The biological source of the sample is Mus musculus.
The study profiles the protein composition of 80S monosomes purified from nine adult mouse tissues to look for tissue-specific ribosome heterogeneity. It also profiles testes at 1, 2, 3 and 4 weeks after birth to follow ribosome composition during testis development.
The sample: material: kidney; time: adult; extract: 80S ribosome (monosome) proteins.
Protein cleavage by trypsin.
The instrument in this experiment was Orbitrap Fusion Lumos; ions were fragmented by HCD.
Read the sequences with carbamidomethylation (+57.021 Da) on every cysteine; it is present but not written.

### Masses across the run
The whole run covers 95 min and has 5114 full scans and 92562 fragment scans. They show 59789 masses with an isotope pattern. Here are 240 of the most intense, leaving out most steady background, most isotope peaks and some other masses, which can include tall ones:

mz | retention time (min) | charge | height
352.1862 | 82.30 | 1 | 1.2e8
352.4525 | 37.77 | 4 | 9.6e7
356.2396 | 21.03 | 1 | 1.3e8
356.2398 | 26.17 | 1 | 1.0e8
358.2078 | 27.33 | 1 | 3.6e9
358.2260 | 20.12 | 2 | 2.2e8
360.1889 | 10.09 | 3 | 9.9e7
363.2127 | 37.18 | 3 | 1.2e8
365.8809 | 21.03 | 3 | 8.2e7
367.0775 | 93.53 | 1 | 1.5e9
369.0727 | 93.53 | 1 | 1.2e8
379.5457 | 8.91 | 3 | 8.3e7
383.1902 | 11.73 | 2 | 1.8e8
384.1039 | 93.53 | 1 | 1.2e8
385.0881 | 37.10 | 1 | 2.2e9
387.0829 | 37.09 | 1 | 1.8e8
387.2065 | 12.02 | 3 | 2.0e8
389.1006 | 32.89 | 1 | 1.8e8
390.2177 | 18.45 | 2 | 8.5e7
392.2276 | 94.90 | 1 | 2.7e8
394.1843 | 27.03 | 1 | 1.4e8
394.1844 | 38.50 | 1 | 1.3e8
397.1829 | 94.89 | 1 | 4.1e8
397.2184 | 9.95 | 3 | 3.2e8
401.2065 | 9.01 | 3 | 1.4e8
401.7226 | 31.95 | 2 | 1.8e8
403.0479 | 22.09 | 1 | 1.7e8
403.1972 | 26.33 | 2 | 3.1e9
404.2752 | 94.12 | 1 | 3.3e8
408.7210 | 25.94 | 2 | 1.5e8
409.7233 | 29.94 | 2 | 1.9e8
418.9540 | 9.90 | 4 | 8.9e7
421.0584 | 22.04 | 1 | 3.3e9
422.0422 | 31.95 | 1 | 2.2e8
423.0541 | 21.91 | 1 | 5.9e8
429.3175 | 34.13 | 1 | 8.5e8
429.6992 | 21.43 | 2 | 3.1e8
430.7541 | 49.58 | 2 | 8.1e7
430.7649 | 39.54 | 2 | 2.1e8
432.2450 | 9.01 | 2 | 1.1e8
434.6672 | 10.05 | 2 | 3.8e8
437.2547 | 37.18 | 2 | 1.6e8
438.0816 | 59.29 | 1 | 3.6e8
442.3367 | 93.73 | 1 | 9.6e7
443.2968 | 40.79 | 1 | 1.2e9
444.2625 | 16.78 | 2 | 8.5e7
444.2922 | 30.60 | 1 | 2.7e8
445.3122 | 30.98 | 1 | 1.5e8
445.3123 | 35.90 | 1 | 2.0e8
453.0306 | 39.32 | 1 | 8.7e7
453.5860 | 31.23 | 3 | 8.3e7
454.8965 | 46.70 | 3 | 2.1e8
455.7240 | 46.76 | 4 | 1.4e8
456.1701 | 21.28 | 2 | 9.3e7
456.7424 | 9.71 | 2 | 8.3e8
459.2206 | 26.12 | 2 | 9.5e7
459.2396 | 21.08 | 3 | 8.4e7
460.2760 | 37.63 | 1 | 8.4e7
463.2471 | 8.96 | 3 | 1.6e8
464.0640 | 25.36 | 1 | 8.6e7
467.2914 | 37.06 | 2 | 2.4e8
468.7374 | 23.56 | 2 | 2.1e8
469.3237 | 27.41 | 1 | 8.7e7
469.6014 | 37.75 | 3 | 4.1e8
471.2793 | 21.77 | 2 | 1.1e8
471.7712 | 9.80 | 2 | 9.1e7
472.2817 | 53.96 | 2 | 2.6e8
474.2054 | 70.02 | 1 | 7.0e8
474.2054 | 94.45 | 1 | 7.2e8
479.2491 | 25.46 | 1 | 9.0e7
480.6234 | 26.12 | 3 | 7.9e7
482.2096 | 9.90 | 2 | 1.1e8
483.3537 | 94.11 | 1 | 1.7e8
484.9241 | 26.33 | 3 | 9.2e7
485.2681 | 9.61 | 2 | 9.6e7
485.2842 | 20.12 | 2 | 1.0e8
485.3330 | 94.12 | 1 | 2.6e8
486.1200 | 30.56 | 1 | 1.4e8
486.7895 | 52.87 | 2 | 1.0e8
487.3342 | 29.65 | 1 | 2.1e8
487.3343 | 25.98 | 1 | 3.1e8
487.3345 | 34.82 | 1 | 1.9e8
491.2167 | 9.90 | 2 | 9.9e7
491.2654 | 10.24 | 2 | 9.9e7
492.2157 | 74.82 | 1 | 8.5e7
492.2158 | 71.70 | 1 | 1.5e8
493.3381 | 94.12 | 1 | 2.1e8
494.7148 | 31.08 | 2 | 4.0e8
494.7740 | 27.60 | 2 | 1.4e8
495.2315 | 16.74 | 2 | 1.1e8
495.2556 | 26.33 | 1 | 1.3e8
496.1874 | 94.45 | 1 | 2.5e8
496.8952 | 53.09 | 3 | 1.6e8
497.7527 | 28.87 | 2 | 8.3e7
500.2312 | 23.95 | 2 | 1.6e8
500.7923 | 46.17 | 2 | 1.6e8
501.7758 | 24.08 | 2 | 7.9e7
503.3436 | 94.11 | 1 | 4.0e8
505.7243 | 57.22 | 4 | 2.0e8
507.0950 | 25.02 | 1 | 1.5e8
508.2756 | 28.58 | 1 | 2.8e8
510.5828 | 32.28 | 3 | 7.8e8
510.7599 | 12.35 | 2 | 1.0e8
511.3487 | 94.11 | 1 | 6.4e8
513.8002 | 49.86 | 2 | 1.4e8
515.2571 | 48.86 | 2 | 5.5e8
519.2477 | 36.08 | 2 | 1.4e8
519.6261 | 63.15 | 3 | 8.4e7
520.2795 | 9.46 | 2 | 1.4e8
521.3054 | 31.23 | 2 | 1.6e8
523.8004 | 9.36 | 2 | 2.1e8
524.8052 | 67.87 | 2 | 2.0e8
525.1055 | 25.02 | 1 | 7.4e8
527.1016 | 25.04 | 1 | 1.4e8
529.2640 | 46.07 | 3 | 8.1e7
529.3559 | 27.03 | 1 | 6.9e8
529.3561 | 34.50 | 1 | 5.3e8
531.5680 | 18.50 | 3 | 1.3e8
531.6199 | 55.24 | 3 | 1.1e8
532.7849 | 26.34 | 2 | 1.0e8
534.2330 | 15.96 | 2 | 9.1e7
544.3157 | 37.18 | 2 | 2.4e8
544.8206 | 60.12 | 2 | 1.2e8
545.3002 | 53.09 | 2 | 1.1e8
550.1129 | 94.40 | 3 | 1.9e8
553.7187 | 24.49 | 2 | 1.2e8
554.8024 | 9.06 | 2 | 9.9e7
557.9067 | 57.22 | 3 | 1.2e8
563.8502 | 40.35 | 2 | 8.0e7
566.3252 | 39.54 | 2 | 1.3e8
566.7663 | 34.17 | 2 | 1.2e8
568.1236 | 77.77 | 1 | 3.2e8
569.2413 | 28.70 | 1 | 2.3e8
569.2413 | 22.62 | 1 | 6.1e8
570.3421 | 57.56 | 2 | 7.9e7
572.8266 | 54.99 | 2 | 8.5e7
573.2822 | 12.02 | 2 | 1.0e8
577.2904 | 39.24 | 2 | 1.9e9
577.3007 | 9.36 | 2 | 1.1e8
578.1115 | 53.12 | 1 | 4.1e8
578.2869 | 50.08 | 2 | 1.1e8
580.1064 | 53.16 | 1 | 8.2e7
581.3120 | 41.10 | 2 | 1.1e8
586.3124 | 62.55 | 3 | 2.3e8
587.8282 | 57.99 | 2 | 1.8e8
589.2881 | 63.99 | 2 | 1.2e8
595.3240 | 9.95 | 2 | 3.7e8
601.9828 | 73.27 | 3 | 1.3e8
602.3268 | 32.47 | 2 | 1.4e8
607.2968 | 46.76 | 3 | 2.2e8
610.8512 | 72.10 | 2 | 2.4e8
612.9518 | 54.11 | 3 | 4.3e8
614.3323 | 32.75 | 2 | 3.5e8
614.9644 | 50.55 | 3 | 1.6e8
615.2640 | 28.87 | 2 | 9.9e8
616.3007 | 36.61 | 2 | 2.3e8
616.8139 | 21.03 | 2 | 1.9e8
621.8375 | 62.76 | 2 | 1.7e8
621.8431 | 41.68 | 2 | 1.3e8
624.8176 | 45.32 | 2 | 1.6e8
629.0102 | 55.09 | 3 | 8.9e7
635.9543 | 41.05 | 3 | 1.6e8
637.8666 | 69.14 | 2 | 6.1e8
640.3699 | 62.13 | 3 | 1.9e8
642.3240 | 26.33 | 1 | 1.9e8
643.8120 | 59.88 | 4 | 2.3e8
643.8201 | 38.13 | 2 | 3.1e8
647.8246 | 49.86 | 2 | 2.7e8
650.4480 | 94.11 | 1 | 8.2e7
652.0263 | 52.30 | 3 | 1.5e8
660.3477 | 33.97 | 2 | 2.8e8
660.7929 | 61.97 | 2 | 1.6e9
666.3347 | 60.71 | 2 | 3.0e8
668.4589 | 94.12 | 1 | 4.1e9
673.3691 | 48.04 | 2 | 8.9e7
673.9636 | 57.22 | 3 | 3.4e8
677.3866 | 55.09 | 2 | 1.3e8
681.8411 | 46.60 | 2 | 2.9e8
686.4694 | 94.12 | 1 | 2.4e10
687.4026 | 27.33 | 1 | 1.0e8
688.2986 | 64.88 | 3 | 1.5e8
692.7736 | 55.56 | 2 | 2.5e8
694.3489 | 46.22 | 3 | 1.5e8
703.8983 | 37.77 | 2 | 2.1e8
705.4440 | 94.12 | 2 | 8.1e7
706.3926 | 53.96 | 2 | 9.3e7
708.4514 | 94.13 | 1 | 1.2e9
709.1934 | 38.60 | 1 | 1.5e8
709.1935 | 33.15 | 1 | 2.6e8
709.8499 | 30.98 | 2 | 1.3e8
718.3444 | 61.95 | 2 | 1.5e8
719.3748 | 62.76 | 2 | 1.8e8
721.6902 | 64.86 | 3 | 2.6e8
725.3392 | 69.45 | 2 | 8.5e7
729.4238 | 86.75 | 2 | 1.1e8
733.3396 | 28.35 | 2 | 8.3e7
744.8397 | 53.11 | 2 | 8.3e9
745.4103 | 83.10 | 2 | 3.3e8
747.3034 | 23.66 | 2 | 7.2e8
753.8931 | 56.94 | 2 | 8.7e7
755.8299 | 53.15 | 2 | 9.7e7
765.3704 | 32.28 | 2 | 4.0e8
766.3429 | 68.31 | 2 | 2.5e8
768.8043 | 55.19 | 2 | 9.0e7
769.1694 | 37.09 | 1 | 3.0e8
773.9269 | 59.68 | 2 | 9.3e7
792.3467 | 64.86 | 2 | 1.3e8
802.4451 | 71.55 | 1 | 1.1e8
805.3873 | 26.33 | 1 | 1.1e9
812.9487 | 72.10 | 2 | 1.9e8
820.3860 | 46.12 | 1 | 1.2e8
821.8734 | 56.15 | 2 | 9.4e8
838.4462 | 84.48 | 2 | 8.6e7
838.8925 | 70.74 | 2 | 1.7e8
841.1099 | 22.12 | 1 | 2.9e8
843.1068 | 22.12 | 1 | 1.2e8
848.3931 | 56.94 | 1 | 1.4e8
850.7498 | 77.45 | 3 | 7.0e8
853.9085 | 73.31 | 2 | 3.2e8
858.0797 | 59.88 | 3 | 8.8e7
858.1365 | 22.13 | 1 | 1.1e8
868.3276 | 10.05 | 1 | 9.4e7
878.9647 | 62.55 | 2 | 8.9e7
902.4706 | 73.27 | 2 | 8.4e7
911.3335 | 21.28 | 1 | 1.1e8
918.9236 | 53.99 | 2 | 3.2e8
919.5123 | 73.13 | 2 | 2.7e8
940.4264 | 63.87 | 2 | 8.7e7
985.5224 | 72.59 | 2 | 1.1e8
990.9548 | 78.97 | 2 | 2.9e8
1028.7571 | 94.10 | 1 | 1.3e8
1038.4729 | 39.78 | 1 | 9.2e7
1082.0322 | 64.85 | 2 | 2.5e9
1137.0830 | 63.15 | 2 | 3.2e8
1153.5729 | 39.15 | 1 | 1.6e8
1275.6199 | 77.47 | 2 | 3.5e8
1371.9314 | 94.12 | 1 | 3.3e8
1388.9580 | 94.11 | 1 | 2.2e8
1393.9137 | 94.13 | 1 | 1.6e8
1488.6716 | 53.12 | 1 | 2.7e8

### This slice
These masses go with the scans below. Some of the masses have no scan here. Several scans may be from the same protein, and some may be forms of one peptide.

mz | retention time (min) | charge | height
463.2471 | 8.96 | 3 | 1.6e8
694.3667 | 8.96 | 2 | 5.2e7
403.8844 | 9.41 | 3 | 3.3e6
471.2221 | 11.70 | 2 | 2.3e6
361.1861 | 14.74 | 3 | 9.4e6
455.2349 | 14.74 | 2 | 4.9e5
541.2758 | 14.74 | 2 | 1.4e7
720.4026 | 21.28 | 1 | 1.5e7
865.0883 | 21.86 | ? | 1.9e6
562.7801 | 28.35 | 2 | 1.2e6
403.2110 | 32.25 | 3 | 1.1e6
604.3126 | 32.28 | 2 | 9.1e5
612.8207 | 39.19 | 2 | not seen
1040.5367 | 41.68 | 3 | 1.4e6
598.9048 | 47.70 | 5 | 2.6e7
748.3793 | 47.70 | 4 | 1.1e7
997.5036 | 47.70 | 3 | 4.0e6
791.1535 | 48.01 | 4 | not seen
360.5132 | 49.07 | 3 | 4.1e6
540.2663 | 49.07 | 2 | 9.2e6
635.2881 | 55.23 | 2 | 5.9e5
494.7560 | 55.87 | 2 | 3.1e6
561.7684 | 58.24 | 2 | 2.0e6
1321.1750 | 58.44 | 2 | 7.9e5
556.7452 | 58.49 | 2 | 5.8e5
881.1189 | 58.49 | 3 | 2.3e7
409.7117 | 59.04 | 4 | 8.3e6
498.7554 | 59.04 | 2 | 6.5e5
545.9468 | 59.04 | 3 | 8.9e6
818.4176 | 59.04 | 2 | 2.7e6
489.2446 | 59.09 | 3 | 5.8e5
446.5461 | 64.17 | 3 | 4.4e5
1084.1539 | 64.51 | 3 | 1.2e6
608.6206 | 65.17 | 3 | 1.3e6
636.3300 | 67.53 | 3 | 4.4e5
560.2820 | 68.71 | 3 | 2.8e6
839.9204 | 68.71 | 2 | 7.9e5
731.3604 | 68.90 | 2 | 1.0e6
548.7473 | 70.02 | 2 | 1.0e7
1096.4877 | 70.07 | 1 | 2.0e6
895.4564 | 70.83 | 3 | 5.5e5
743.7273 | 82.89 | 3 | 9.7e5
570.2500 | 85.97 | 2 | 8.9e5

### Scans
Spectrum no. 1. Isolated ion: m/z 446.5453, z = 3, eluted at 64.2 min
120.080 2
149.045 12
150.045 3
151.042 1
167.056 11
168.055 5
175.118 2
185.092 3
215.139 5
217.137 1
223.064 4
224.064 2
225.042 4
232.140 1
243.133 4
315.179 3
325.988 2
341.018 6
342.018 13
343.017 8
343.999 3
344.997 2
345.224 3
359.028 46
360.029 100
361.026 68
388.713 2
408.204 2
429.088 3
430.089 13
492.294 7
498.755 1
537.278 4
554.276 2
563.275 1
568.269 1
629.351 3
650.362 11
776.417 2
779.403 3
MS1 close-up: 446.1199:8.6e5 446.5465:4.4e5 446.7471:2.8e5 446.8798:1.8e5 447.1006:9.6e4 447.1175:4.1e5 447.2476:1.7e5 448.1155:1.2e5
Assignments: y1 = 175.118; y2 = 232.140; y3 = 345.224; y4 = 492.294; y5 = 629.351; y5^2 = 315.179; y6 = 776.417; y6^2 = 388.713; y8^2 = 498.755; y9^2 = 563.275; y10^3 = 408.204; y9-18^2 = 554.276; a2 = 185.092; F immonium = 120.080
Sequence: DPEGYFHFIGR
Certainty: fairly high, 90%
From: Acyl-coenzyme A synthetase ACSM2, mitochondrial (Acsm2, Q8K0L3)

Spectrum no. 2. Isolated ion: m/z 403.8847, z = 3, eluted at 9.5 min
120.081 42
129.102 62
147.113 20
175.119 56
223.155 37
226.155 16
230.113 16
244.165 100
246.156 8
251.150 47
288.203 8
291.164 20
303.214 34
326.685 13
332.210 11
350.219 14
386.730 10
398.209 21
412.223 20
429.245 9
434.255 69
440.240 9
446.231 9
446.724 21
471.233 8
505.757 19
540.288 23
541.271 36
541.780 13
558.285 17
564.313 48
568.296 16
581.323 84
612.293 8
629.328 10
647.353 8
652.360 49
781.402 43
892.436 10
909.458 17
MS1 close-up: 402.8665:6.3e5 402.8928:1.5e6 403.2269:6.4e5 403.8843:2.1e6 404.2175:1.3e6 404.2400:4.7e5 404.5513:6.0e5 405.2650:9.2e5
Assignments: y1 = 175.119; y2 = 303.214; y3 = 434.255; y4 = 581.323; y4^2 = 291.164; y5 = 652.360; y5^2 = 326.685; y6 = 781.402; y7 = 909.458; y8^2 = 505.757; y9^2 = 541.271; b4 = 429.245; b5 = 558.285; b6 = 629.328; y7-17 = 892.436; y7-18^2 = 446.231; y7-17^2 = 446.724; b4-17 = 412.223; b6-17 = 612.293; p-17^3 = 398.209; int(TQ) = 230.113; F immonium = 120.081
Sequence: KATQEAFMKR
Certainty: high, 99%
From: Fructose-bisphosphate aldolase B (Aldob, Q91Y97)

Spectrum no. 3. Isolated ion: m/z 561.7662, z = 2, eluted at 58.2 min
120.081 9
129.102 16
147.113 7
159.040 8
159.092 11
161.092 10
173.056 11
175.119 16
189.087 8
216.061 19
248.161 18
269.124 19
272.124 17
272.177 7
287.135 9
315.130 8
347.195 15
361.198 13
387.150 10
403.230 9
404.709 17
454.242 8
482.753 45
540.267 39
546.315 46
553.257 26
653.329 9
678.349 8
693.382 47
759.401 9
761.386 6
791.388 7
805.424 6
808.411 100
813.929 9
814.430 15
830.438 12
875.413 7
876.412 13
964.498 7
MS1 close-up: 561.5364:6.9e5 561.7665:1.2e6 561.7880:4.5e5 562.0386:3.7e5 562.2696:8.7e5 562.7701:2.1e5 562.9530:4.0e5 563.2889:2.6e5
Assignments: y1 = 175.119; y2 = 361.198; y4 = 546.315; y5 = 693.382; y5^2 = 347.195; y6 = 808.411; y6^2 = 404.709; y7^2 = 454.242; y8 = 964.498; y8^2 = 482.753; b1 = 159.040; b2 = 216.061; b3 = 315.130; y6-17 = 791.388; a3 = 287.135; p-17^2 = 553.257; int(GVD) = 272.124; F immonium = 120.081; W immonium = 159.092
Sequence: (carb)-DGVDFGKWR
Certainty: fairly high, 90%
From: Fructose-bisphosphate aldolase B (Aldob, Q91Y97)

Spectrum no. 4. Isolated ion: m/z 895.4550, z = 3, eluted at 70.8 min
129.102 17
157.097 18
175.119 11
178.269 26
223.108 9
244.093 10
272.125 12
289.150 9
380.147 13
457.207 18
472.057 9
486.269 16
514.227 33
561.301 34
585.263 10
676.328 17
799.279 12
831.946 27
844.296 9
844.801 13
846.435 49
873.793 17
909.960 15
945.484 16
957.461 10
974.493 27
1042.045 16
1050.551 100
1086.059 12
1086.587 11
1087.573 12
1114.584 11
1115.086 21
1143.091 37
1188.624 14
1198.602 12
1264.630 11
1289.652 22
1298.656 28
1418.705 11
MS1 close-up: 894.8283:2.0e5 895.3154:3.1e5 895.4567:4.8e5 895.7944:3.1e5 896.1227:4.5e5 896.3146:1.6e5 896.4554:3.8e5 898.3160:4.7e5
Assignments: y1 = 175.119; y5 = 561.301; y6 = 676.328; y8 = 846.435; y9 = 974.493; y10 = 1087.573; y11 = 1188.624; y13 = 1418.705; y17^2 = 909.960; y18^2 = 945.484; y20^2 = 1050.551; y21^2 = 1086.059; y22^2 = 1114.584; y23^2 = 1143.091; y25^2 = 1264.630; b1 = 157.097; b2 = 272.125; b4 = 457.207; b5 = 514.227; b6 = 585.263; y4-18 = 486.269; y9-17 = 957.461; y20-17^2 = 1042.045; y24-17^2 = 1198.602; a1 = 129.102; int(DQ) = 244.093; y22^2 iso1 = 1115.086
Sequence: (carb)-LDQGGAPLAGTNKETTIQGLDGLSER
Certainty: fairly high, 90%
From: Fructose-bisphosphate aldolase B (Aldob, Q91Y97)

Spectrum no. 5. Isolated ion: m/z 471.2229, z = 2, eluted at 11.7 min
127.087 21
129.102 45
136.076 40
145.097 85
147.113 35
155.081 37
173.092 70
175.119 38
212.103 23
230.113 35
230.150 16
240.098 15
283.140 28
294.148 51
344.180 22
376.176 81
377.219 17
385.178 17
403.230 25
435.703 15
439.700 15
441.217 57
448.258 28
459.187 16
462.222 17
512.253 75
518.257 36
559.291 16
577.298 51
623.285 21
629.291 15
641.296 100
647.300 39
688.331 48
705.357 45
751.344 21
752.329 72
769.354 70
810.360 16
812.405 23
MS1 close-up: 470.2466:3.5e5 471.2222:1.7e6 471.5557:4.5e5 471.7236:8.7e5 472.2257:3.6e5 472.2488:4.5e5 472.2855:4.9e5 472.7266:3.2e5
Assignments: y1 = 147.113; y2 = 294.148; y3 = 441.217; y4 = 512.253; y5 = 641.296; y6 = 769.354; y6^2 = 385.178; y7^2 = 435.703; b2 = 173.092; y1-18 = 129.102; y2-64 = 230.150; y3-64 = 377.219; y4-64 = 448.258; y5-64 = 577.298; y5-18 = 623.285; y6-64 = 705.357; y6-18 = 751.344; y6-17 = 752.329; y6-18^2 = 376.176; b2-18 = 155.081; b3-18 = 283.140; a2 = 145.097; p-18^2 = 462.222; int(TQ-18) = 212.103; int(TQ) = 230.113
Sequence: ATQEAFM(ox)K
Certainty: high, 99%
From: Fructose-bisphosphate aldolase B (Aldob, Q91Y97)
Apparently also in the isolation window: VHHQTYEDIDR, charge 3, m/z 471.56; its peaks: y1 = 175.119; y3 = 403.230; y4 = 518.257; y5 = 647.300; y6 = 810.360

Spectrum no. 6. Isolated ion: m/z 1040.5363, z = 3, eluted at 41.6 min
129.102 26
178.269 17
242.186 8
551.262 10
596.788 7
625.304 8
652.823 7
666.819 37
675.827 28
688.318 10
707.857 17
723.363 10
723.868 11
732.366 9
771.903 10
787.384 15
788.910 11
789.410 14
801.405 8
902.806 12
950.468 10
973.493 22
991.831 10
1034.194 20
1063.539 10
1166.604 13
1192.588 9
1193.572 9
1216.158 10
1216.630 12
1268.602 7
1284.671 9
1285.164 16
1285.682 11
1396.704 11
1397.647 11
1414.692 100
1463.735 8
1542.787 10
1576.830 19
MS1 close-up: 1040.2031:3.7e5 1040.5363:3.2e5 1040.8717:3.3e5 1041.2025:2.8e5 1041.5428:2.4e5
Assignments: y7 = 801.405; y9 = 973.493; y13 = 1414.692; y13^2 = 707.857; y14 = 1542.787; y14^2 = 771.903; y21^2 = 1166.604; y22^2 = 1216.158; y23^2 = 1284.671; b5 = 551.262; b6 = 688.318; b7 = 787.384; b9 = 1063.539; b10 = 1192.588; b10^2 = 596.788; b11^2 = 625.304; b12^2 = 675.827; b13 = 1463.735; b13^2 = 732.366; b14 = 1576.830; b14^2 = 788.910; y1-18 = 129.102; y13-18 = 1396.704; y13-17 = 1397.647; b12-18^2 = 666.819; b13-18^2 = 723.363; b13-17^2 = 723.868; p-18^3 = 1034.194; int(LK) = 242.186; b14^2 iso1 = 789.410; y23^2 iso1 = 1285.164
Sequence: ALNDHHVYLEGTLLKPNMVTAGHACTKK via the M+1 peak
Certainty: fairly high, 90%
From: Fructose-bisphosphate aldolase B (Aldob, Q91Y97)

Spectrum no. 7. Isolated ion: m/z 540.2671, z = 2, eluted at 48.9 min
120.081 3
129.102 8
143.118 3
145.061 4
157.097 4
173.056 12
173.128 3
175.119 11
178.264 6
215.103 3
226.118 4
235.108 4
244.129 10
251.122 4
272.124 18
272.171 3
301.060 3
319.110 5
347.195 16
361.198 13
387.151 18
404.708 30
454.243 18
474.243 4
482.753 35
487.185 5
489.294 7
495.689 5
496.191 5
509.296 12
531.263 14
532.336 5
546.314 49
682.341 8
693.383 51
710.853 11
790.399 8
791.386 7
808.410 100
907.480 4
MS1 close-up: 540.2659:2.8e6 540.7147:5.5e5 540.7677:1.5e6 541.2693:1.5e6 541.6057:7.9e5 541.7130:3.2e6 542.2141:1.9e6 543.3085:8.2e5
Against scan 3, this peptide measures about 43.00 Da lighter. The peaks in common include scan 3's y2, y4, y5, y5^2, y6, y6^2, y7^2 and y8^2. Shifted by that mass: that scan's b3 to 272.124.
Assignments: y1 = 175.119; y2 = 361.198; y3 = 489.294; y4 = 546.314; y5 = 693.383; y5^2 = 347.195; y6 = 808.410; y6^2 = 404.708; y7 = 907.480; y7^2 = 454.243; y8^2 = 482.753; b2 = 173.056; b3 = 272.124; b4 = 387.151; y6-18 = 790.399; y6-17 = 791.386; y8-17^2 = 474.243; a2 = 145.061; a3 = 244.129; p-18^2 = 531.263; int(GV-28) = 129.102; int(GV) = 157.097; int(VD) = 215.103; F immonium = 120.081
Sequence: DGVDFGKWR
Certainty: high, 99%
From: Fructose-bisphosphate aldolase B (Aldob, Q91Y97)

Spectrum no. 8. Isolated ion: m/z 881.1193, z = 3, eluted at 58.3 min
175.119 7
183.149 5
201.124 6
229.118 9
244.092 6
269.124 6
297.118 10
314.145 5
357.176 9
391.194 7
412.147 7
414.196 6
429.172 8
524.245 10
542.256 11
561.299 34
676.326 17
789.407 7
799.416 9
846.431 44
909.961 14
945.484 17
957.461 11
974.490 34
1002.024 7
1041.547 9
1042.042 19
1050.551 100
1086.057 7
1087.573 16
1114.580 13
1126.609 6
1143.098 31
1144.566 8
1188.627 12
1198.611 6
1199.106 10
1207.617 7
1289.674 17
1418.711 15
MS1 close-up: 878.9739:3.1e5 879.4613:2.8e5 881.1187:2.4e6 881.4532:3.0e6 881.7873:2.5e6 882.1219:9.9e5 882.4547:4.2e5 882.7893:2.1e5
Compared with scan 4, the neutral mass is about 43.01 Da lighter. Shared peaks include that scan's y10, y11, y13, y17^2, y18^2, y20^2, y22^2 and y23^2. Shifted by that mass: that scan's b2 to 229.118, b4 to 414.196, b6 to 542.256.
Assignments: y1 = 175.119; y3 = 391.194; y5 = 561.299; y6 = 676.326; y7 = 789.407; y8 = 846.431; y9 = 974.490; y10 = 1087.573; y11 = 1188.627; y12 = 1289.674; y13 = 1418.711; y17^2 = 909.961; y18^2 = 945.484; y19^2 = 1002.024; y20^2 = 1050.551; y22^2 = 1114.580; y23^2 = 1143.098; b2 = 229.118; b3 = 357.176; b4 = 414.196; b6 = 542.256; y9-17 = 957.461; y20-18^2 = 1041.547; y20-17^2 = 1042.042; y24-17^2 = 1198.611; b6-18 = 524.245; a2 = 201.124; int(DQ) = 244.092; int(QGGA) = 314.145; y24-17^2 iso1 = 1199.106
Sequence: LDQGGAPLAGTNKETTIQGLDGLSER
Certainty: high, 99%
From: Fructose-bisphosphate aldolase B (Aldob, Q91Y97)

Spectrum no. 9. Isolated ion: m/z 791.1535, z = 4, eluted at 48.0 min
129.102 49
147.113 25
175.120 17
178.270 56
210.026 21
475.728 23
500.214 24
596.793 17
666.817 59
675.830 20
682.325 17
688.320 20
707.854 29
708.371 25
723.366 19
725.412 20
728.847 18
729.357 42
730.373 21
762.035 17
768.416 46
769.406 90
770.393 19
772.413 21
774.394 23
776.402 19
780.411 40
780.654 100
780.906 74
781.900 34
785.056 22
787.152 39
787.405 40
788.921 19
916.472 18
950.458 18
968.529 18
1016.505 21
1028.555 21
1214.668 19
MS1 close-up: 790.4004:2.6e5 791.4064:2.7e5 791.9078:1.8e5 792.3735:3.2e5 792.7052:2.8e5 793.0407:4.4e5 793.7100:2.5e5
Assignments: y1 = 147.113; y9 = 1016.505; y13^2 = 729.357; b6 = 688.320; b7 = 787.405; b8 = 950.458; b8^2 = 475.728; b10^2 = 596.793; b12^2 = 675.830; b14^2 = 788.921; y1-18 = 129.102; b12-18^2 = 666.817; b13-18^2 = 723.366; b14-17^2 = 780.411; b14-17^2 iso1 = 780.906
Sequence: ALNDHHVYLEGTLLKPNMVTAGHACTK(carb)K
Certainty: very low, 35%
From: Fructose-bisphosphate aldolase B (Aldob, Q91Y97), if the peptide is right

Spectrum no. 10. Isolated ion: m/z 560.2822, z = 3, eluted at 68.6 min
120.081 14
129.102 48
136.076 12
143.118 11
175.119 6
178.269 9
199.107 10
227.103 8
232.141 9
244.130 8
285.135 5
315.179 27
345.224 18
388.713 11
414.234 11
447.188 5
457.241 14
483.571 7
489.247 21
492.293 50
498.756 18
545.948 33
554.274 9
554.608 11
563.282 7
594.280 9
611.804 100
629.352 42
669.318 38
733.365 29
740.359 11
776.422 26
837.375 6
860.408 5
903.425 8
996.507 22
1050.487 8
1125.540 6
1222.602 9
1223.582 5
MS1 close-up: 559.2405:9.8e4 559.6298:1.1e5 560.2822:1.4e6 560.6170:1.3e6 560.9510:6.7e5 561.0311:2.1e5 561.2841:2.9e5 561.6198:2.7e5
Relative to scan 1, the neutral mass is about 341.21 Da heavier. Recurring here: that scan's y3, y4, y5, y5^2, y6, y6^2, y8^2 and y9^2.
Assignments: y1 = 175.119; y2 = 232.141; y3 = 345.224; y4 = 492.293; y5 = 629.352; y5^2 = 315.179; y6 = 776.422; y6^2 = 388.713; y8 = 996.507; y8^2 = 498.756; y9 = 1125.540; y9^2 = 563.282; y10 = 1222.602; y10^2 = 611.804; y11^2 = 669.318; y12^2 = 733.365; y12^3 = 489.247; b4 = 457.241; b7 = 740.359; b8 = 903.425; b9 = 1050.487; b10^2 = 594.280; p-18^3 = 554.274; p-17^3 = 554.608; int(PE-28) = 199.107; int(PE) = 227.103; int(KD) = 244.130; int(FH) = 285.135; int(PEGY) = 447.188; F immonium = 120.081; Y immonium = 136.076
Sequence: (carb)-GIKDPEGYFHFIGR
Certainty: fairly high, 85%
From: Acyl-coenzyme A synthetase ACSM2, mitochondrial (Acsm2, Q8K0L3)

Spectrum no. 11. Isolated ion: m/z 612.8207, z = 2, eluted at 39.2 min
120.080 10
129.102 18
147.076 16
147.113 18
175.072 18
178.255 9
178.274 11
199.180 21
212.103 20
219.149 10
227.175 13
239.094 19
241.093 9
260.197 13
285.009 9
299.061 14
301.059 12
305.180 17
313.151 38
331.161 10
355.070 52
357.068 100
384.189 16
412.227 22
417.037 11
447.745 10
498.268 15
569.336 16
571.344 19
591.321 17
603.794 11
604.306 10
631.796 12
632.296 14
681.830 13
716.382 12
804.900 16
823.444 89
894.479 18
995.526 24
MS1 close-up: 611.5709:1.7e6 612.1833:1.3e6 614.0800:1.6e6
Assignments: y6 = 823.444; y6^2 = 412.227; y7 = 894.479; y7^2 = 447.745; y8 = 995.526; y8^2 = 498.268; b3 = 331.161; b2-18 = 212.103; b3-18 = 313.151; b4-18 = 384.189; p-17^2 = 604.306
Sequence: (carb)-SVTAPYKYPR
Certainty: low, 40%
From: Acyl-coenzyme A synthetase ACSM2, mitochondrial (Acsm2, Q8K0L3) (or a close relative), if the peptide is right

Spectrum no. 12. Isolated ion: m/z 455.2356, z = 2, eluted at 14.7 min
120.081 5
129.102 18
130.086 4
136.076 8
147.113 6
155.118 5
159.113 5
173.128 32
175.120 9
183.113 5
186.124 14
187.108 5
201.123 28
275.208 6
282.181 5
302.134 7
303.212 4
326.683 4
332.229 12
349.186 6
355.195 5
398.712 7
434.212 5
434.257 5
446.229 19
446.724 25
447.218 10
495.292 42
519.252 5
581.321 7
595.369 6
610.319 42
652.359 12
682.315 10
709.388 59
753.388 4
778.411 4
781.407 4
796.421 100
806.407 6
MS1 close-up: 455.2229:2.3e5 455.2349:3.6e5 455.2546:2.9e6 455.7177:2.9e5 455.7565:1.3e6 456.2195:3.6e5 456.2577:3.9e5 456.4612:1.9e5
Against scan 2, the neutral mass is about 300.18 Da lighter. Recurring here: scan 2's y1, y2, y3, y4, y5, y5^2 and y6.
Assignments: y1 = 175.120; y2 = 303.212; y3 = 434.257; y4 = 581.321; y5 = 652.359; y5^2 = 326.683; y6 = 781.407; p-18^2 = 446.229; p-17^2 = 446.724; F immonium = 120.081
Sequence: QEAFMKR
Certainty: fairly high, 90%
From: Fructose-bisphosphate aldolase B (Aldob, Q91Y97)

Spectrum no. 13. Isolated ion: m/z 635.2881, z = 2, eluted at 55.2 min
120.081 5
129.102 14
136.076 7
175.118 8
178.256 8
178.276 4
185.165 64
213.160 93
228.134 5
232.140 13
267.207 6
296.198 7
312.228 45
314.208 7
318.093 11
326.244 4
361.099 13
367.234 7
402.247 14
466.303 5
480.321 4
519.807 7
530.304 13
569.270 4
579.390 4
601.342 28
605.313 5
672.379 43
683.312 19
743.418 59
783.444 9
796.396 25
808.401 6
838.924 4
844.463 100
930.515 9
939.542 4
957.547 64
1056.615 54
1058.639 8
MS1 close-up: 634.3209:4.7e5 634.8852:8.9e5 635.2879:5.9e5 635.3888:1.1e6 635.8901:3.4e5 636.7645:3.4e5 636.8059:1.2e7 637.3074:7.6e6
Assignments: y1 = 175.118; y5 = 569.270; y6 = 683.312; y7 = 796.396; b3 = 361.099; Y immonium = 136.076
Sequence: (carb)-SDDIINSSGYR
Certainty: very low, 35%
From: Acyl-coenzyme A synthetase ACSM2, mitochondrial (Acsm2, Q8K0L3), if the peptide is right

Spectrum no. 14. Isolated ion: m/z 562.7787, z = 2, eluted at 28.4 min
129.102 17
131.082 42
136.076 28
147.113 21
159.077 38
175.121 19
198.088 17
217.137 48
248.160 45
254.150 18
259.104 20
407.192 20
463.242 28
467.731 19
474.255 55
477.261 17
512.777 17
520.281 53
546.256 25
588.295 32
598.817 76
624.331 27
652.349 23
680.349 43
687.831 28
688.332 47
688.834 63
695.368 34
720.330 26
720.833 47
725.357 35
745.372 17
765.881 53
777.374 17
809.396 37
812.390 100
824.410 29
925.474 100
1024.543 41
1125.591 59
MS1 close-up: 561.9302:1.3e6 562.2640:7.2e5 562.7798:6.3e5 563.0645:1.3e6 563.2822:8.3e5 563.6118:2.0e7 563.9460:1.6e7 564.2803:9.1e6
Assignments: y1 = 175.121; y3 = 477.261; y4 = 624.331; y5 = 695.368; y6 = 824.410; y7-18^2 = 467.731
Sequence: ATQEAFMK(carb)R
Certainty: low, 40%
From: Fructose-bisphosphate aldolase B (Aldob, Q91Y97), if the peptide is right

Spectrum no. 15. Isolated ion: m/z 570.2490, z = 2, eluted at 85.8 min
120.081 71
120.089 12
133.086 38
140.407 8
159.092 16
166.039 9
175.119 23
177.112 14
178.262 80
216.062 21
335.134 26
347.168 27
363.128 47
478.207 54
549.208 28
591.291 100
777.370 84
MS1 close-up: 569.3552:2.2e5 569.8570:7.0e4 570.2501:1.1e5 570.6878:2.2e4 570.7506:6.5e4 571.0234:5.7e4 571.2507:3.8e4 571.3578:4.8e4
Assignments: y1 = 175.119; y3 = 347.168; y4 = 478.207; y5 = 591.291; y6 = 777.370; b2 = 216.062; b3 = 363.128; b4 = 549.208; a3 = 335.134; F immonium = 120.081; W immonium = 159.092
Sequence: (carb)-GDFWLMGDR
Certainty: fairly high, 90%
From: Acyl-coenzyme A synthetase ACSM2, mitochondrial (Acsm2, Q8K0L3)

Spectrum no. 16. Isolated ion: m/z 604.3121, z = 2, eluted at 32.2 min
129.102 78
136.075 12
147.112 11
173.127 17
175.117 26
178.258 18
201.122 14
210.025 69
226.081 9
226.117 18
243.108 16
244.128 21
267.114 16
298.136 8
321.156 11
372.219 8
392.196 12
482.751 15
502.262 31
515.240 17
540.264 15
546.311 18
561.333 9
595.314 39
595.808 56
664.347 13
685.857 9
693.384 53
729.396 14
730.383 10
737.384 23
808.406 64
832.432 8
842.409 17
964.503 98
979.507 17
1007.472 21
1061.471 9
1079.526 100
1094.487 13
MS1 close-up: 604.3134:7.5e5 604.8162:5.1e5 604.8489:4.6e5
Relative to scan 7, this peptide measures about 128.09 Da heavier. The peaks in common include that scan's y1, y4, y5, y6 and y8^2. Shifted by that mass: scan 7's b4 to 515.240 (b5 here).
Assignments: y1 = 175.117; y4 = 546.311; y5 = 693.384; y6 = 808.406; y8 = 964.503; y8^2 = 482.751; y9 = 1079.526; y9^2 = 540.264; b2 = 244.128; b5 = 515.240; b2-18 = 226.117; p-18^2 = 595.314; p-17^2 = 595.808
Sequence: KDGVDFGKWR
Certainty: high, 99%
From: Fructose-bisphosphate aldolase B (Aldob, Q91Y97)

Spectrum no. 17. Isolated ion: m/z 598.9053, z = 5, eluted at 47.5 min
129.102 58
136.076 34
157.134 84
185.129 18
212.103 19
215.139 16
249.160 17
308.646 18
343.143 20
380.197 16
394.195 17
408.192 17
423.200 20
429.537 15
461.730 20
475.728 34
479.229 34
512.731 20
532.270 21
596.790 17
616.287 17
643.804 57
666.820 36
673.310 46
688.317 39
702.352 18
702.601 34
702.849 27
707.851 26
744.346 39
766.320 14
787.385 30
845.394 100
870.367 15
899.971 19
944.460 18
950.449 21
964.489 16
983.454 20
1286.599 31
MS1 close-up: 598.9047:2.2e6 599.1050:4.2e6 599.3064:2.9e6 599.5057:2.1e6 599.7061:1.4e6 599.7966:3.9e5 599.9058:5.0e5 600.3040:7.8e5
Assignments: y3 = 408.192; y4 = 479.229; y5 = 616.287; y5^2 = 308.646; y6 = 673.310; y7 = 744.346; y8 = 845.394; y8^2 = 423.200; y9 = 944.460; y12 = 1286.599; y12^2 = 643.804; y12^3 = 429.537; y13^2 = 707.851; y17^2 = 899.971; y18^2 = 964.489; b2 = 185.129; b6 = 688.317; b7 = 787.385; b7^2 = 394.195; b8 = 950.449; b8^2 = 475.728; b9^2 = 532.270; b10^2 = 596.790; y1-18 = 129.102; b12-18^2 = 666.820; a2 = 157.134; int(PN) = 212.103; int(TL) = 215.139; int(PNM) = 343.143; Y immonium = 136.076
Sequence: ALNDHHVYLEGTLLKPNMVTAGHACTK
Certainty: high, 99%
From: Fructose-bisphosphate aldolase B (Aldob, Q91Y97)

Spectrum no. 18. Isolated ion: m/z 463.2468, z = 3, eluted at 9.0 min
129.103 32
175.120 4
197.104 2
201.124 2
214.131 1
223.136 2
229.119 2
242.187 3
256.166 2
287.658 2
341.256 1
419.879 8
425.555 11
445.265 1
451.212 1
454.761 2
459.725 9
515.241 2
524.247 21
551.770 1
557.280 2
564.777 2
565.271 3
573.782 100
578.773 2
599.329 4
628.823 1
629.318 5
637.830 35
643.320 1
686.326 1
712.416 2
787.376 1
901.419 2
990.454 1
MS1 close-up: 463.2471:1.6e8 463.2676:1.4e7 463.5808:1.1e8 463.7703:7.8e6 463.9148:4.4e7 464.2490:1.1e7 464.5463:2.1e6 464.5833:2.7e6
Assignments: y1 = 175.120; y3 = 445.265; y3^2 = 223.136; y4^2 = 287.658; y7^2 = 459.725; y8^2 = 524.247; y9^2 = 573.782; y10^2 = 637.830; y10^3 = 425.555; b2 = 242.187; b3 = 341.256; y4-17 = 557.280; y5-17 = 686.326; y6-17 = 787.376; y7-17 = 901.419; y7-17^2 = 451.212; y8-18^2 = 515.241; y9-18^2 = 564.777; y9-17^2 = 565.271; y10-18^2 = 628.823; y10-17^2 = 629.318; int(VE-28) = 201.124; int(VE) = 229.119
Sequence: IKVENTEENRR
Certainty: high, 99%
From: Fructose-bisphosphate aldolase B (Aldob, Q91Y97)

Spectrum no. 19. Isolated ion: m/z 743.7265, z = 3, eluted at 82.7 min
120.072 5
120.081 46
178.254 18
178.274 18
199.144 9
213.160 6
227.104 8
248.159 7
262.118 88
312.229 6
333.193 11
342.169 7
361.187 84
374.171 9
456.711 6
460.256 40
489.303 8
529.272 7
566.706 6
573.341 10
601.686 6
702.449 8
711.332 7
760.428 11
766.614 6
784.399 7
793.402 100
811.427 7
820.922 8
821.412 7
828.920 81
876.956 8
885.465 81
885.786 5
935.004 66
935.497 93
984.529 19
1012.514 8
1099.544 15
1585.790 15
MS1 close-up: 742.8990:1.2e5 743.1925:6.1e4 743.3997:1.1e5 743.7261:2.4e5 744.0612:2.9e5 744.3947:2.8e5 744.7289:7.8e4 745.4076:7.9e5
Assignments: y2 = 248.159; y4 = 489.303; y6 = 760.428; y8 = 1012.514; y9 = 1099.544; y13 = 1585.790; y13^2 = 793.402; y14^2 = 828.920; y15^2 = 885.465; y16^2 = 935.004; y17^2 = 984.529; b2 = 262.118; b3 = 361.187; b4 = 460.256; b5 = 573.341; y13-18^2 = 784.399; y15-17^2 = 876.956; a3 = 333.193; int(VV) = 199.144; int(VL) = 213.160; int(PE) = 227.104; int(VVL) = 312.229; int(PEF) = 374.171; F immonium = 120.081
Sequence: (carb)-AFVVLAPEFLSHDRDQLTK
Certainty: fairly high, 85%
From: Acyl-coenzyme A synthetase ACSM2, mitochondrial (Acsm2, Q8K0L3)

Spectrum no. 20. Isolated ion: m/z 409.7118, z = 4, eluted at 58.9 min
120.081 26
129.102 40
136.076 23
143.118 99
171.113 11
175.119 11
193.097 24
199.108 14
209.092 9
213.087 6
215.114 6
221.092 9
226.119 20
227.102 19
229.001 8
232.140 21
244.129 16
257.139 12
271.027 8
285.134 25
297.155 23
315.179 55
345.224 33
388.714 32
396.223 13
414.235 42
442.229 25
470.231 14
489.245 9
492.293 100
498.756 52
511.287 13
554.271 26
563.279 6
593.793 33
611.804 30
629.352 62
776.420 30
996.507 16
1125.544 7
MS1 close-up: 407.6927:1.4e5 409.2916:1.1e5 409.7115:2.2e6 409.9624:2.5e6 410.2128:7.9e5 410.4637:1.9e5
Compared with scan 10, this peptide measures about 43.01 Da lighter. Shared peaks include that scan's y6, y6^2, y8, y8^2, y9, y9^2, y10^2 and y12^3. Shifted by that mass: that scan's b4 to 414.235.
Assignments: y1 = 175.119; y2 = 232.140; y3 = 345.224; y4 = 492.293; y5 = 629.352; y5^2 = 315.179; y6 = 776.420; y6^2 = 388.714; y8 = 996.507; y8^2 = 498.756; y9 = 1125.544; y9^2 = 563.279; y10^2 = 611.804; y12^3 = 489.245; b2 = 171.113; b4 = 414.235; b5 = 511.287; y2-17 = 215.114; y9-18^2 = 554.271; b4-18 = 396.223; b4-17^2 = 199.108; a2 = 143.118; int(GY-28) = 193.097; int(PE-18) = 209.092; int(DP) = 213.087; int(GY) = 221.092; int(PE) = 227.102; int(KD) = 244.129; int(FH-28) = 257.139; int(FH) = 285.134; F immonium = 120.081; Y immonium = 136.076
Sequence: GIKDPEGYFHFIGR
Certainty: high, 99%
From: Acyl-coenzyme A synthetase ACSM2, mitochondrial (Acsm2, Q8K0L3)

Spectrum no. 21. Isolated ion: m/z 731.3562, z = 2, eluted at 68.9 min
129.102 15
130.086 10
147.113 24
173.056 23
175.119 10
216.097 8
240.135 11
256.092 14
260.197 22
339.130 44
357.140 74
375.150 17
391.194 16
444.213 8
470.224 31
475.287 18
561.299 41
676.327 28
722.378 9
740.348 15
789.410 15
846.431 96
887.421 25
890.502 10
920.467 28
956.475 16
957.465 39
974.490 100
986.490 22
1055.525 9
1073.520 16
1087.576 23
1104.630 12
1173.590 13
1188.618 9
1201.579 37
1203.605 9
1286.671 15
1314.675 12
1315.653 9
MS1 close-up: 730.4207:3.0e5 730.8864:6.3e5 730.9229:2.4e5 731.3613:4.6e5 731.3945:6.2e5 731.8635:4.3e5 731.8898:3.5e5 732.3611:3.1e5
Against scan 4, the neutral mass is about 1222.65 Da lighter. Shared peaks include scan 4's y1, y5, y6, y8, y9, y10 and y11.
Assignments: y1 = 175.119; y3 = 391.194; y5 = 561.299; y6 = 676.327; y7 = 789.410; y8 = 846.431; y9 = 974.490; y10 = 1087.576; y11 = 1188.618; b1 = 173.056; b3 = 375.150; y9-18 = 956.475; y9-17 = 957.465; b2-18 = 256.092; b3-18 = 357.140; b4-18 = 470.224
Sequence: (carb)-ETTIQGLDGLSER
Certainty: fairly high, 90%
From: Fructose-bisphosphate aldolase B (Aldob, Q91Y97)

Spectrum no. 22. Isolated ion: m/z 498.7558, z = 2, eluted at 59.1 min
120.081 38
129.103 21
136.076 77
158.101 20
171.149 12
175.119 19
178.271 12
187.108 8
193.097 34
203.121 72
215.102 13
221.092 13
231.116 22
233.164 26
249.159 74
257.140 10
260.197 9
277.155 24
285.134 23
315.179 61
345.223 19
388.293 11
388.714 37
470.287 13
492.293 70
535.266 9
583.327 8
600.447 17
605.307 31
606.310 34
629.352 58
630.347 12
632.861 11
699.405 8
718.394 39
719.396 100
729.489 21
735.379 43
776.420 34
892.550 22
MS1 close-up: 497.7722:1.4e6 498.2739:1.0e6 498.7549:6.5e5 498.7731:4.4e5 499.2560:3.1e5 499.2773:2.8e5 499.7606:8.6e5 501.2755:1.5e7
Relative to scan 1, the neutral mass is about 341.12 Da lighter. Shared peaks include that scan's y1, y3, y4, y5, y5^2, y6 and y6^2.
Assignments: y1 = 175.119; y3 = 345.223; y4 = 492.293; y5 = 629.352; y5^2 = 315.179; y6 = 776.420; y6^2 = 388.714; b2 = 221.092; a2 = 193.097; F immonium = 120.081; Y immonium = 136.076
Sequence: GYFHFIGR
Certainty: high, 99%
From: Acyl-coenzyme A synthetase ACSM2, mitochondrial (Acsm2, Q8K0L3)

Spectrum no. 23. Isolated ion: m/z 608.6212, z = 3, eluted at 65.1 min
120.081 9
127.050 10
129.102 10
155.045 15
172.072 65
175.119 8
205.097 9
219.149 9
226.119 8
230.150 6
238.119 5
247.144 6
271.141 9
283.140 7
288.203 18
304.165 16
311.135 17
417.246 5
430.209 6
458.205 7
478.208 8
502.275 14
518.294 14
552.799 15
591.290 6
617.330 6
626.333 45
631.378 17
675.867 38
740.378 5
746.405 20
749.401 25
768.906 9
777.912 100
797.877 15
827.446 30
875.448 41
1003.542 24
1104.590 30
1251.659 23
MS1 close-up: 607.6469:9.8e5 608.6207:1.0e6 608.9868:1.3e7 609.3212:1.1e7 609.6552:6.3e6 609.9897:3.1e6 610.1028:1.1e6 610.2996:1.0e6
Against scan 15, the neutral mass is about 684.36 Da heavier. Shared peaks include that scan's y1, y4 and y5.
Assignments: y1 = 175.119; y4 = 478.208; y5 = 591.290; y13^2 = 797.877; F immonium = 120.081
Sequence: TQDNIRGDFWLMGDR
Certainty: fairly high, 90%
From: Acyl-coenzyme A synthetase ACSM2, mitochondrial (Acsm2, Q8K0L3)
Apparently also in the isolation window: GNVGFVFTKEDLTEIR, charge 3, m/z 608.99; its peaks: b2 = 172.072; b3 = 271.141; y2 = 288.203; y3 = 417.246; y4 = 518.294; y5 = 631.378; y6 = 746.405; y7 = 875.448; y8 = 1003.542; y9 = 1104.590; y10 = 1251.659

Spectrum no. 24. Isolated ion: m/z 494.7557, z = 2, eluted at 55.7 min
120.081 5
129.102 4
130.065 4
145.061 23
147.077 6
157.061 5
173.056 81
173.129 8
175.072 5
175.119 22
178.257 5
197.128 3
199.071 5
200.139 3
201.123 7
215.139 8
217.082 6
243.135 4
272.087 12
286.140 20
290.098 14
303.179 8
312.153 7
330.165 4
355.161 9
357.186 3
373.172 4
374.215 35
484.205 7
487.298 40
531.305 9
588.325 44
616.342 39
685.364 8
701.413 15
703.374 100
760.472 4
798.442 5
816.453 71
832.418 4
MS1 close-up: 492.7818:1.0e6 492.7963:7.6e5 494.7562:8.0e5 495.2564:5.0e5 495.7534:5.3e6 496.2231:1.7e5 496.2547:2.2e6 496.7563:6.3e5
Assignments: y1 = 175.119; y2 = 303.179; y3 = 374.215; y4 = 487.298; y5 = 616.342; y6 = 703.374; y7 = 816.453; b1 = 173.056; b2 = 286.140; b3 = 373.172; y3-17 = 357.186; y6-18 = 685.364; y7-18 = 798.442; b3-18 = 355.161; b4-18 = 484.205; a1 = 145.061; int(LS-28) = 173.129; int(SE-18) = 199.071; int(LS) = 201.123; int(EI-28) = 215.139; int(SE) = 217.082; int(EI) = 243.135; int(LSE) = 330.165
Sequence: (carb)-ELSEIAQR
Certainty: fairly high, 90%
From: Fructose-bisphosphate aldolase B (Aldob, Q91Y97)

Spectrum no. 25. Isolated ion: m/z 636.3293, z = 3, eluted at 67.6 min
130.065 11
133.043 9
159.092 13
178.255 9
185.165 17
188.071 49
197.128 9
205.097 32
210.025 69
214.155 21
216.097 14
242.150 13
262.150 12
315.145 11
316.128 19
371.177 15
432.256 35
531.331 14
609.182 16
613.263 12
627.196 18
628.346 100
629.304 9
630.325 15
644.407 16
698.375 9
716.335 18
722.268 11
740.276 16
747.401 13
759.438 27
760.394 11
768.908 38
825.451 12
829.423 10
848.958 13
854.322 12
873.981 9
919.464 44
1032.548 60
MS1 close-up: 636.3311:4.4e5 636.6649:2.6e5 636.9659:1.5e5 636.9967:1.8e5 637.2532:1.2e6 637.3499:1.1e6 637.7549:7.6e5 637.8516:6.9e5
Assignments: y5 = 629.304; y6 = 716.335; y7 = 829.423; y12^2 = 768.908; y13^2 = 825.451; y14^2 = 873.981; b3 = 371.177; y12-17^2 = 760.394; a1 = 133.043; p-18^3 = 630.325; W immonium = 159.092
Sequence: CPLPRPWK(carb)LSFSYGR
Certainty: very low, 30%
From: Fructose-bisphosphate aldolase B (Aldob, Q91Y97), if the peptide is right

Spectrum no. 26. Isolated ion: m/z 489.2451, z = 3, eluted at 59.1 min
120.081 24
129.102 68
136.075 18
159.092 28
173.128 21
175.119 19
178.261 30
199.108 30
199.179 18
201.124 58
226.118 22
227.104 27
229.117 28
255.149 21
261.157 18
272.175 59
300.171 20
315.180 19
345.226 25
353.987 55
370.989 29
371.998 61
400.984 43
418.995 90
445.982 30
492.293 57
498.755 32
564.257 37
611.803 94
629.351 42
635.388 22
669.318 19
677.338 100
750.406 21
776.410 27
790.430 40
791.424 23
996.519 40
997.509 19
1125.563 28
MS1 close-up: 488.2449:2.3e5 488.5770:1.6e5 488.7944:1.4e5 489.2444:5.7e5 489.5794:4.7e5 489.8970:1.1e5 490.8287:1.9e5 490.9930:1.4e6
Relative to scan 1, this peptide measures about 128.10 Da heavier. Recurring here: scan 1's y1, y3, y4, y5, y5^2 and y8^2.
Assignments: y1 = 175.119; y3 = 345.226; y4 = 492.293; y5 = 629.351; y5^2 = 315.180; y8^2 = 498.755; y10^2 = 611.803; y11^2 = 669.318; b2-18 = 226.118; b2-17 = 227.104; F immonium = 120.081; Y immonium = 136.075
Sequence: KDPEGYFHFIGR
Certainty: high, 99%
From: Acyl-coenzyme A synthetase ACSM2, mitochondrial (Acsm2, Q8K0L3)

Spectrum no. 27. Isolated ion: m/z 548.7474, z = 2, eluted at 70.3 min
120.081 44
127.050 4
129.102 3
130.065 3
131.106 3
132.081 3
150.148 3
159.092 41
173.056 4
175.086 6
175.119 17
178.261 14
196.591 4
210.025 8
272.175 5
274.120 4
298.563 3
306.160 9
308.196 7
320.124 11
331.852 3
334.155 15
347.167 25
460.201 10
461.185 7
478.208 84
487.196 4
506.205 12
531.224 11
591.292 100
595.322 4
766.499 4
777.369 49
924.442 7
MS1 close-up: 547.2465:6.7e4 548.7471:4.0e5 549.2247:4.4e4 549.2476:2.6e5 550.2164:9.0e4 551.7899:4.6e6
Against scan 15, this peptide measures about 43.00 Da lighter. Recurring here: scan 15's y1, y3, y4, y5 and y6. Shifted by that mass: that scan's b2 to 173.056, b3 to 320.124, b4 to 506.205.
Assignments: y1 = 175.119; y3 = 347.167; y4 = 478.208; y5 = 591.292; y6 = 777.369; y7 = 924.442; b2 = 173.056; b3 = 320.124; b4 = 506.205; y4-18 = 460.201; y4-17 = 461.185; int(FW-28) = 306.160; int(FW) = 334.155; F immonium = 120.081; W immonium = 159.092
Sequence: GDFWLMGDR
Certainty: high, 99%
From: Acyl-coenzyme A synthetase ACSM2, mitochondrial (Acsm2, Q8K0L3)

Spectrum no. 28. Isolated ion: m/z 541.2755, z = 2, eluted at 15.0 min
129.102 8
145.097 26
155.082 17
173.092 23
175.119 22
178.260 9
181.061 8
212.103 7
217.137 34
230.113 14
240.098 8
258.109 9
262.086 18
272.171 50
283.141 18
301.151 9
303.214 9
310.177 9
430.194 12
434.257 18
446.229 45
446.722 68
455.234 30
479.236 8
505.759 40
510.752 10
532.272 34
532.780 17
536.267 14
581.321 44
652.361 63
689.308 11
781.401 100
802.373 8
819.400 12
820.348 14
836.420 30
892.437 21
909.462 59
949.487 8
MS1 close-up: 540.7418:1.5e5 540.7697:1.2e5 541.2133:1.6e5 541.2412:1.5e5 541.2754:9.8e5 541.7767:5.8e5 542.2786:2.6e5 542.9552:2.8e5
Compared with scan 2, this peptide measures about 128.10 Da lighter. Recurring here: scan 2's y1, y2, y3, y4, y5, y6, y7 and y8^2. Shifted by that mass: that scan's b4 to 301.151 (b3 here), b5 to 430.194 (b4 here).
Assignments: y1 = 175.119; y2 = 303.214; y3 = 434.257; y4 = 581.321; y5 = 652.361; y6 = 781.401; y7 = 909.462; y7^2 = 455.234; y8^2 = 505.759; b2 = 173.092; b3 = 301.151; b4 = 430.194; y7-17 = 892.437; y7-18^2 = 446.229; y7-17^2 = 446.722; b2-18 = 155.082; b3-18 = 283.141; a2 = 145.097; p-18^2 = 532.272; int(TQ-18) = 212.103; int(TQ) = 230.113; int(QE-18) = 240.098; int(QE) = 258.109
Sequence: ATQEAFMKR
Certainty: high, 99%
From: Fructose-bisphosphate aldolase B (Aldob, Q91Y97)

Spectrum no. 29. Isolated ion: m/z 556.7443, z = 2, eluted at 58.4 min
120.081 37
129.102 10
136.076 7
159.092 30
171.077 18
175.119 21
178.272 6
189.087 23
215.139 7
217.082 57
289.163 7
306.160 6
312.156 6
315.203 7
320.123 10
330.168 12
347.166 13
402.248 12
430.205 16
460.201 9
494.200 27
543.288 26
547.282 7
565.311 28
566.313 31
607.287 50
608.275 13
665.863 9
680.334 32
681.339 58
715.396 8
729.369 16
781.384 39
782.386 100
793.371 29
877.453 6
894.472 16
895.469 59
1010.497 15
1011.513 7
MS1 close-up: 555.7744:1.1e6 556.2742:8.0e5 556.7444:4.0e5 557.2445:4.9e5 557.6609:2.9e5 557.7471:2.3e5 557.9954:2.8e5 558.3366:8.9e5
Relative to scan 27, this peptide measures about 15.99 Da heavier. The peaks in common include that scan's b3, y1 and y3. Moved by the same mass: that scan's y4 to 494.200, y5 to 607.287, y6 to 793.371.
Assignments: y1 = 175.119; y3 = 347.166; y4 = 494.200; y5 = 607.287; y6 = 793.371; b3 = 320.123; y4-64 = 430.205; y5-64 = 543.288; y6-64 = 729.369; F immonium = 120.081; W immonium = 159.092
Sequence: GDFWLM(ox)GDR
Certainty: high, 99%
From: Acyl-coenzyme A synthetase ACSM2, mitochondrial (Acsm2, Q8K0L3)
Apparently also in the isolation window: TDLTDYLNR, charge 2, m/z 555.77; its peaks: b2 = 217.082; y2 = 289.163; b3 = 330.168; y3 = 402.248; y4 = 565.311; y5 = 680.334; y6 = 781.384; y7 = 894.472

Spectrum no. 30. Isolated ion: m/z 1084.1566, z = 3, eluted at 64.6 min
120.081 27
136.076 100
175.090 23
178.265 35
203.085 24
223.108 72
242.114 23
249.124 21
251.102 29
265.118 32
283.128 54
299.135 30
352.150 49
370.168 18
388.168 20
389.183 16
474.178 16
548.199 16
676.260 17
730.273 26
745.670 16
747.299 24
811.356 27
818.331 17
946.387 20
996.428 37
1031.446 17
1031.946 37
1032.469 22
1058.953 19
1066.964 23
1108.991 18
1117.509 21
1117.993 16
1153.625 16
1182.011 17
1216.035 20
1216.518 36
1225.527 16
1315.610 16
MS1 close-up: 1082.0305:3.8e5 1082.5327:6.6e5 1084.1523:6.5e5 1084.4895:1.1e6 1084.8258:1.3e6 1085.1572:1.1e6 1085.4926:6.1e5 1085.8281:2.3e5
Assignments: y2 = 283.128; y3 = 370.168; b2 = 203.085; b4 = 388.168; b5 = 548.199; b6 = 676.260; b7 = 747.299; b8 = 818.331; b9 = 946.387; b21^2 = 1031.446; b22^2 = 1066.964; b23^2 = 1117.509; y2-18 = 265.118; y3-18 = 352.150; b7-17 = 730.273; b23-17^2 = 1108.991; b25-18^2 = 1216.035; b25-17^2 = 1216.518; a2 = 175.090; int(SY-28) = 223.108; int(FT) = 249.124; int(SY) = 251.102; int(ANCQ) = 474.178; F immonium = 120.081; Y immonium = 136.076; b21^2 iso1 = 1031.946
Sequence: AMANCQAAQGQYVHTGSSGAAATQSLFTASYT
Certainty: fairly high, 90%
From: Fructose-bisphosphate aldolase B (Aldob, Q91Y97)

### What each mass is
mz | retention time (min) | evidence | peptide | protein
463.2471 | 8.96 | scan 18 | IKVENTEENRR | Aldob
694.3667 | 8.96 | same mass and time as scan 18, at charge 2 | IKVENTEENRR | Aldob
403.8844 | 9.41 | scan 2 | KATQEAFMKR | Aldob
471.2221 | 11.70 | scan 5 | ATQEAFM(ox)K | Aldob
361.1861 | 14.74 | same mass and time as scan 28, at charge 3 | ATQEAFMKR | Aldob
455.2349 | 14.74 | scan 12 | QEAFMKR | Aldob
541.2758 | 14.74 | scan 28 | ATQEAFMKR | Aldob
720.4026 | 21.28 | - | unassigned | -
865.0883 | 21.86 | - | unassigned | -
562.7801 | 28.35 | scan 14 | ATQEAFMK(carb)R (only a guess) | Aldob, if the peptide is right
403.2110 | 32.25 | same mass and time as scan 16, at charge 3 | KDGVDFGKWR | Aldob
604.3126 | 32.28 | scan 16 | KDGVDFGKWR | Aldob
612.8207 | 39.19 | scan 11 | (carb)-SVTAPYKYPR (only a guess) | Acsm2 (or a close relative), if the peptide is right
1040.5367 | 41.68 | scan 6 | ALNDHHVYLEGTLLKPNMVTAGHACTKK via the M+1 peak | Aldob
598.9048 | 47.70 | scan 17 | ALNDHHVYLEGTLLKPNMVTAGHACTK | Aldob
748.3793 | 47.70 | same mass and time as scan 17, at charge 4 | ALNDHHVYLEGTLLKPNMVTAGHACTK | Aldob
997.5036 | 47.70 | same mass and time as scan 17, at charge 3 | ALNDHHVYLEGTLLKPNMVTAGHACTK | Aldob
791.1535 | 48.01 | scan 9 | ALNDHHVYLEGTLLKPNMVTAGHACTK(carb)K (only a guess) | Aldob, if the peptide is right
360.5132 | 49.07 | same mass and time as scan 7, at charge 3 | DGVDFGKWR | Aldob
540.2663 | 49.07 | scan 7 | DGVDFGKWR | Aldob
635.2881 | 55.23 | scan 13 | (carb)-SDDIINSSGYR (only a guess) | Acsm2, if the peptide is right
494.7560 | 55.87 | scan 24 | (carb)-ELSEIAQR | Aldob
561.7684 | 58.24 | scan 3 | (carb)-DGVDFGKWR | Aldob
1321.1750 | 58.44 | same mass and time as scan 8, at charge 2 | LDQGGAPLAGTNKETTIQGLDGLSER | Aldob
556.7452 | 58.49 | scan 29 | GDFWLM(ox)GDR | Acsm2
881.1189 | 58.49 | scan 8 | LDQGGAPLAGTNKETTIQGLDGLSER | Aldob
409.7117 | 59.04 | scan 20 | GIKDPEGYFHFIGR | Acsm2
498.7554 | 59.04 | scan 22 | GYFHFIGR | Acsm2
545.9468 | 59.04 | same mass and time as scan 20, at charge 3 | GIKDPEGYFHFIGR | Acsm2
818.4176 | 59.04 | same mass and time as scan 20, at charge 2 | GIKDPEGYFHFIGR | Acsm2
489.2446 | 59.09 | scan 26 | KDPEGYFHFIGR | Acsm2
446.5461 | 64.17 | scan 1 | DPEGYFHFIGR | Acsm2
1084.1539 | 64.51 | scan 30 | AMANCQAAQGQYVHTGSSGAAATQSLFTASYT | Aldob
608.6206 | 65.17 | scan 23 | TQDNIRGDFWLMGDR | Acsm2
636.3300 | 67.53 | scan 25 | CPLPRPWK(carb)LSFSYGR (only a guess) | Aldob, if the peptide is right
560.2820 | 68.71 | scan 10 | (carb)-GIKDPEGYFHFIGR | Acsm2
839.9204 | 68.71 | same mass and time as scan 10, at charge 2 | (carb)-GIKDPEGYFHFIGR | Acsm2
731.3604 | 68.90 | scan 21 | (carb)-ETTIQGLDGLSER | Aldob
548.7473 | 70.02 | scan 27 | GDFWLMGDR | Acsm2
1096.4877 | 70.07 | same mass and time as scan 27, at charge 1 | GDFWLMGDR | Acsm2
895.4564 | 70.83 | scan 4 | (carb)-LDQGGAPLAGTNKETTIQGLDGLSER | Aldob
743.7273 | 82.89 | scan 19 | (carb)-AFVVLAPEFLSHDRDQLTK | Acsm2
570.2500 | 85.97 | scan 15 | (carb)-GDFWLMGDR | Acsm2

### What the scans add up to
- Scans 1, 10, 15, 19, 20, 22, 23, 26, 27 and 29: 7 peptides of Acyl-coenzyme A synthetase ACSM2, mitochondrial (Acsm2, Q8K0L3). These scans cover residues 434-462 and 508-526 of its 575 residues. Scans 11 and 13 may belong here too.
- Scans 2, 3, 4, 5, 6, 7, 8, 12, 16, 17, 18, 21, 24, 28 and 30: 13 peptides of Fructose-bisphosphate aldolase B (Aldob, Q91Y97). These scans cover residues 15-22, 47-57, 109-134, 140-149, 216-243 and 322-363 of its 364 residues. Scans 9, 14 and 25 may belong here too.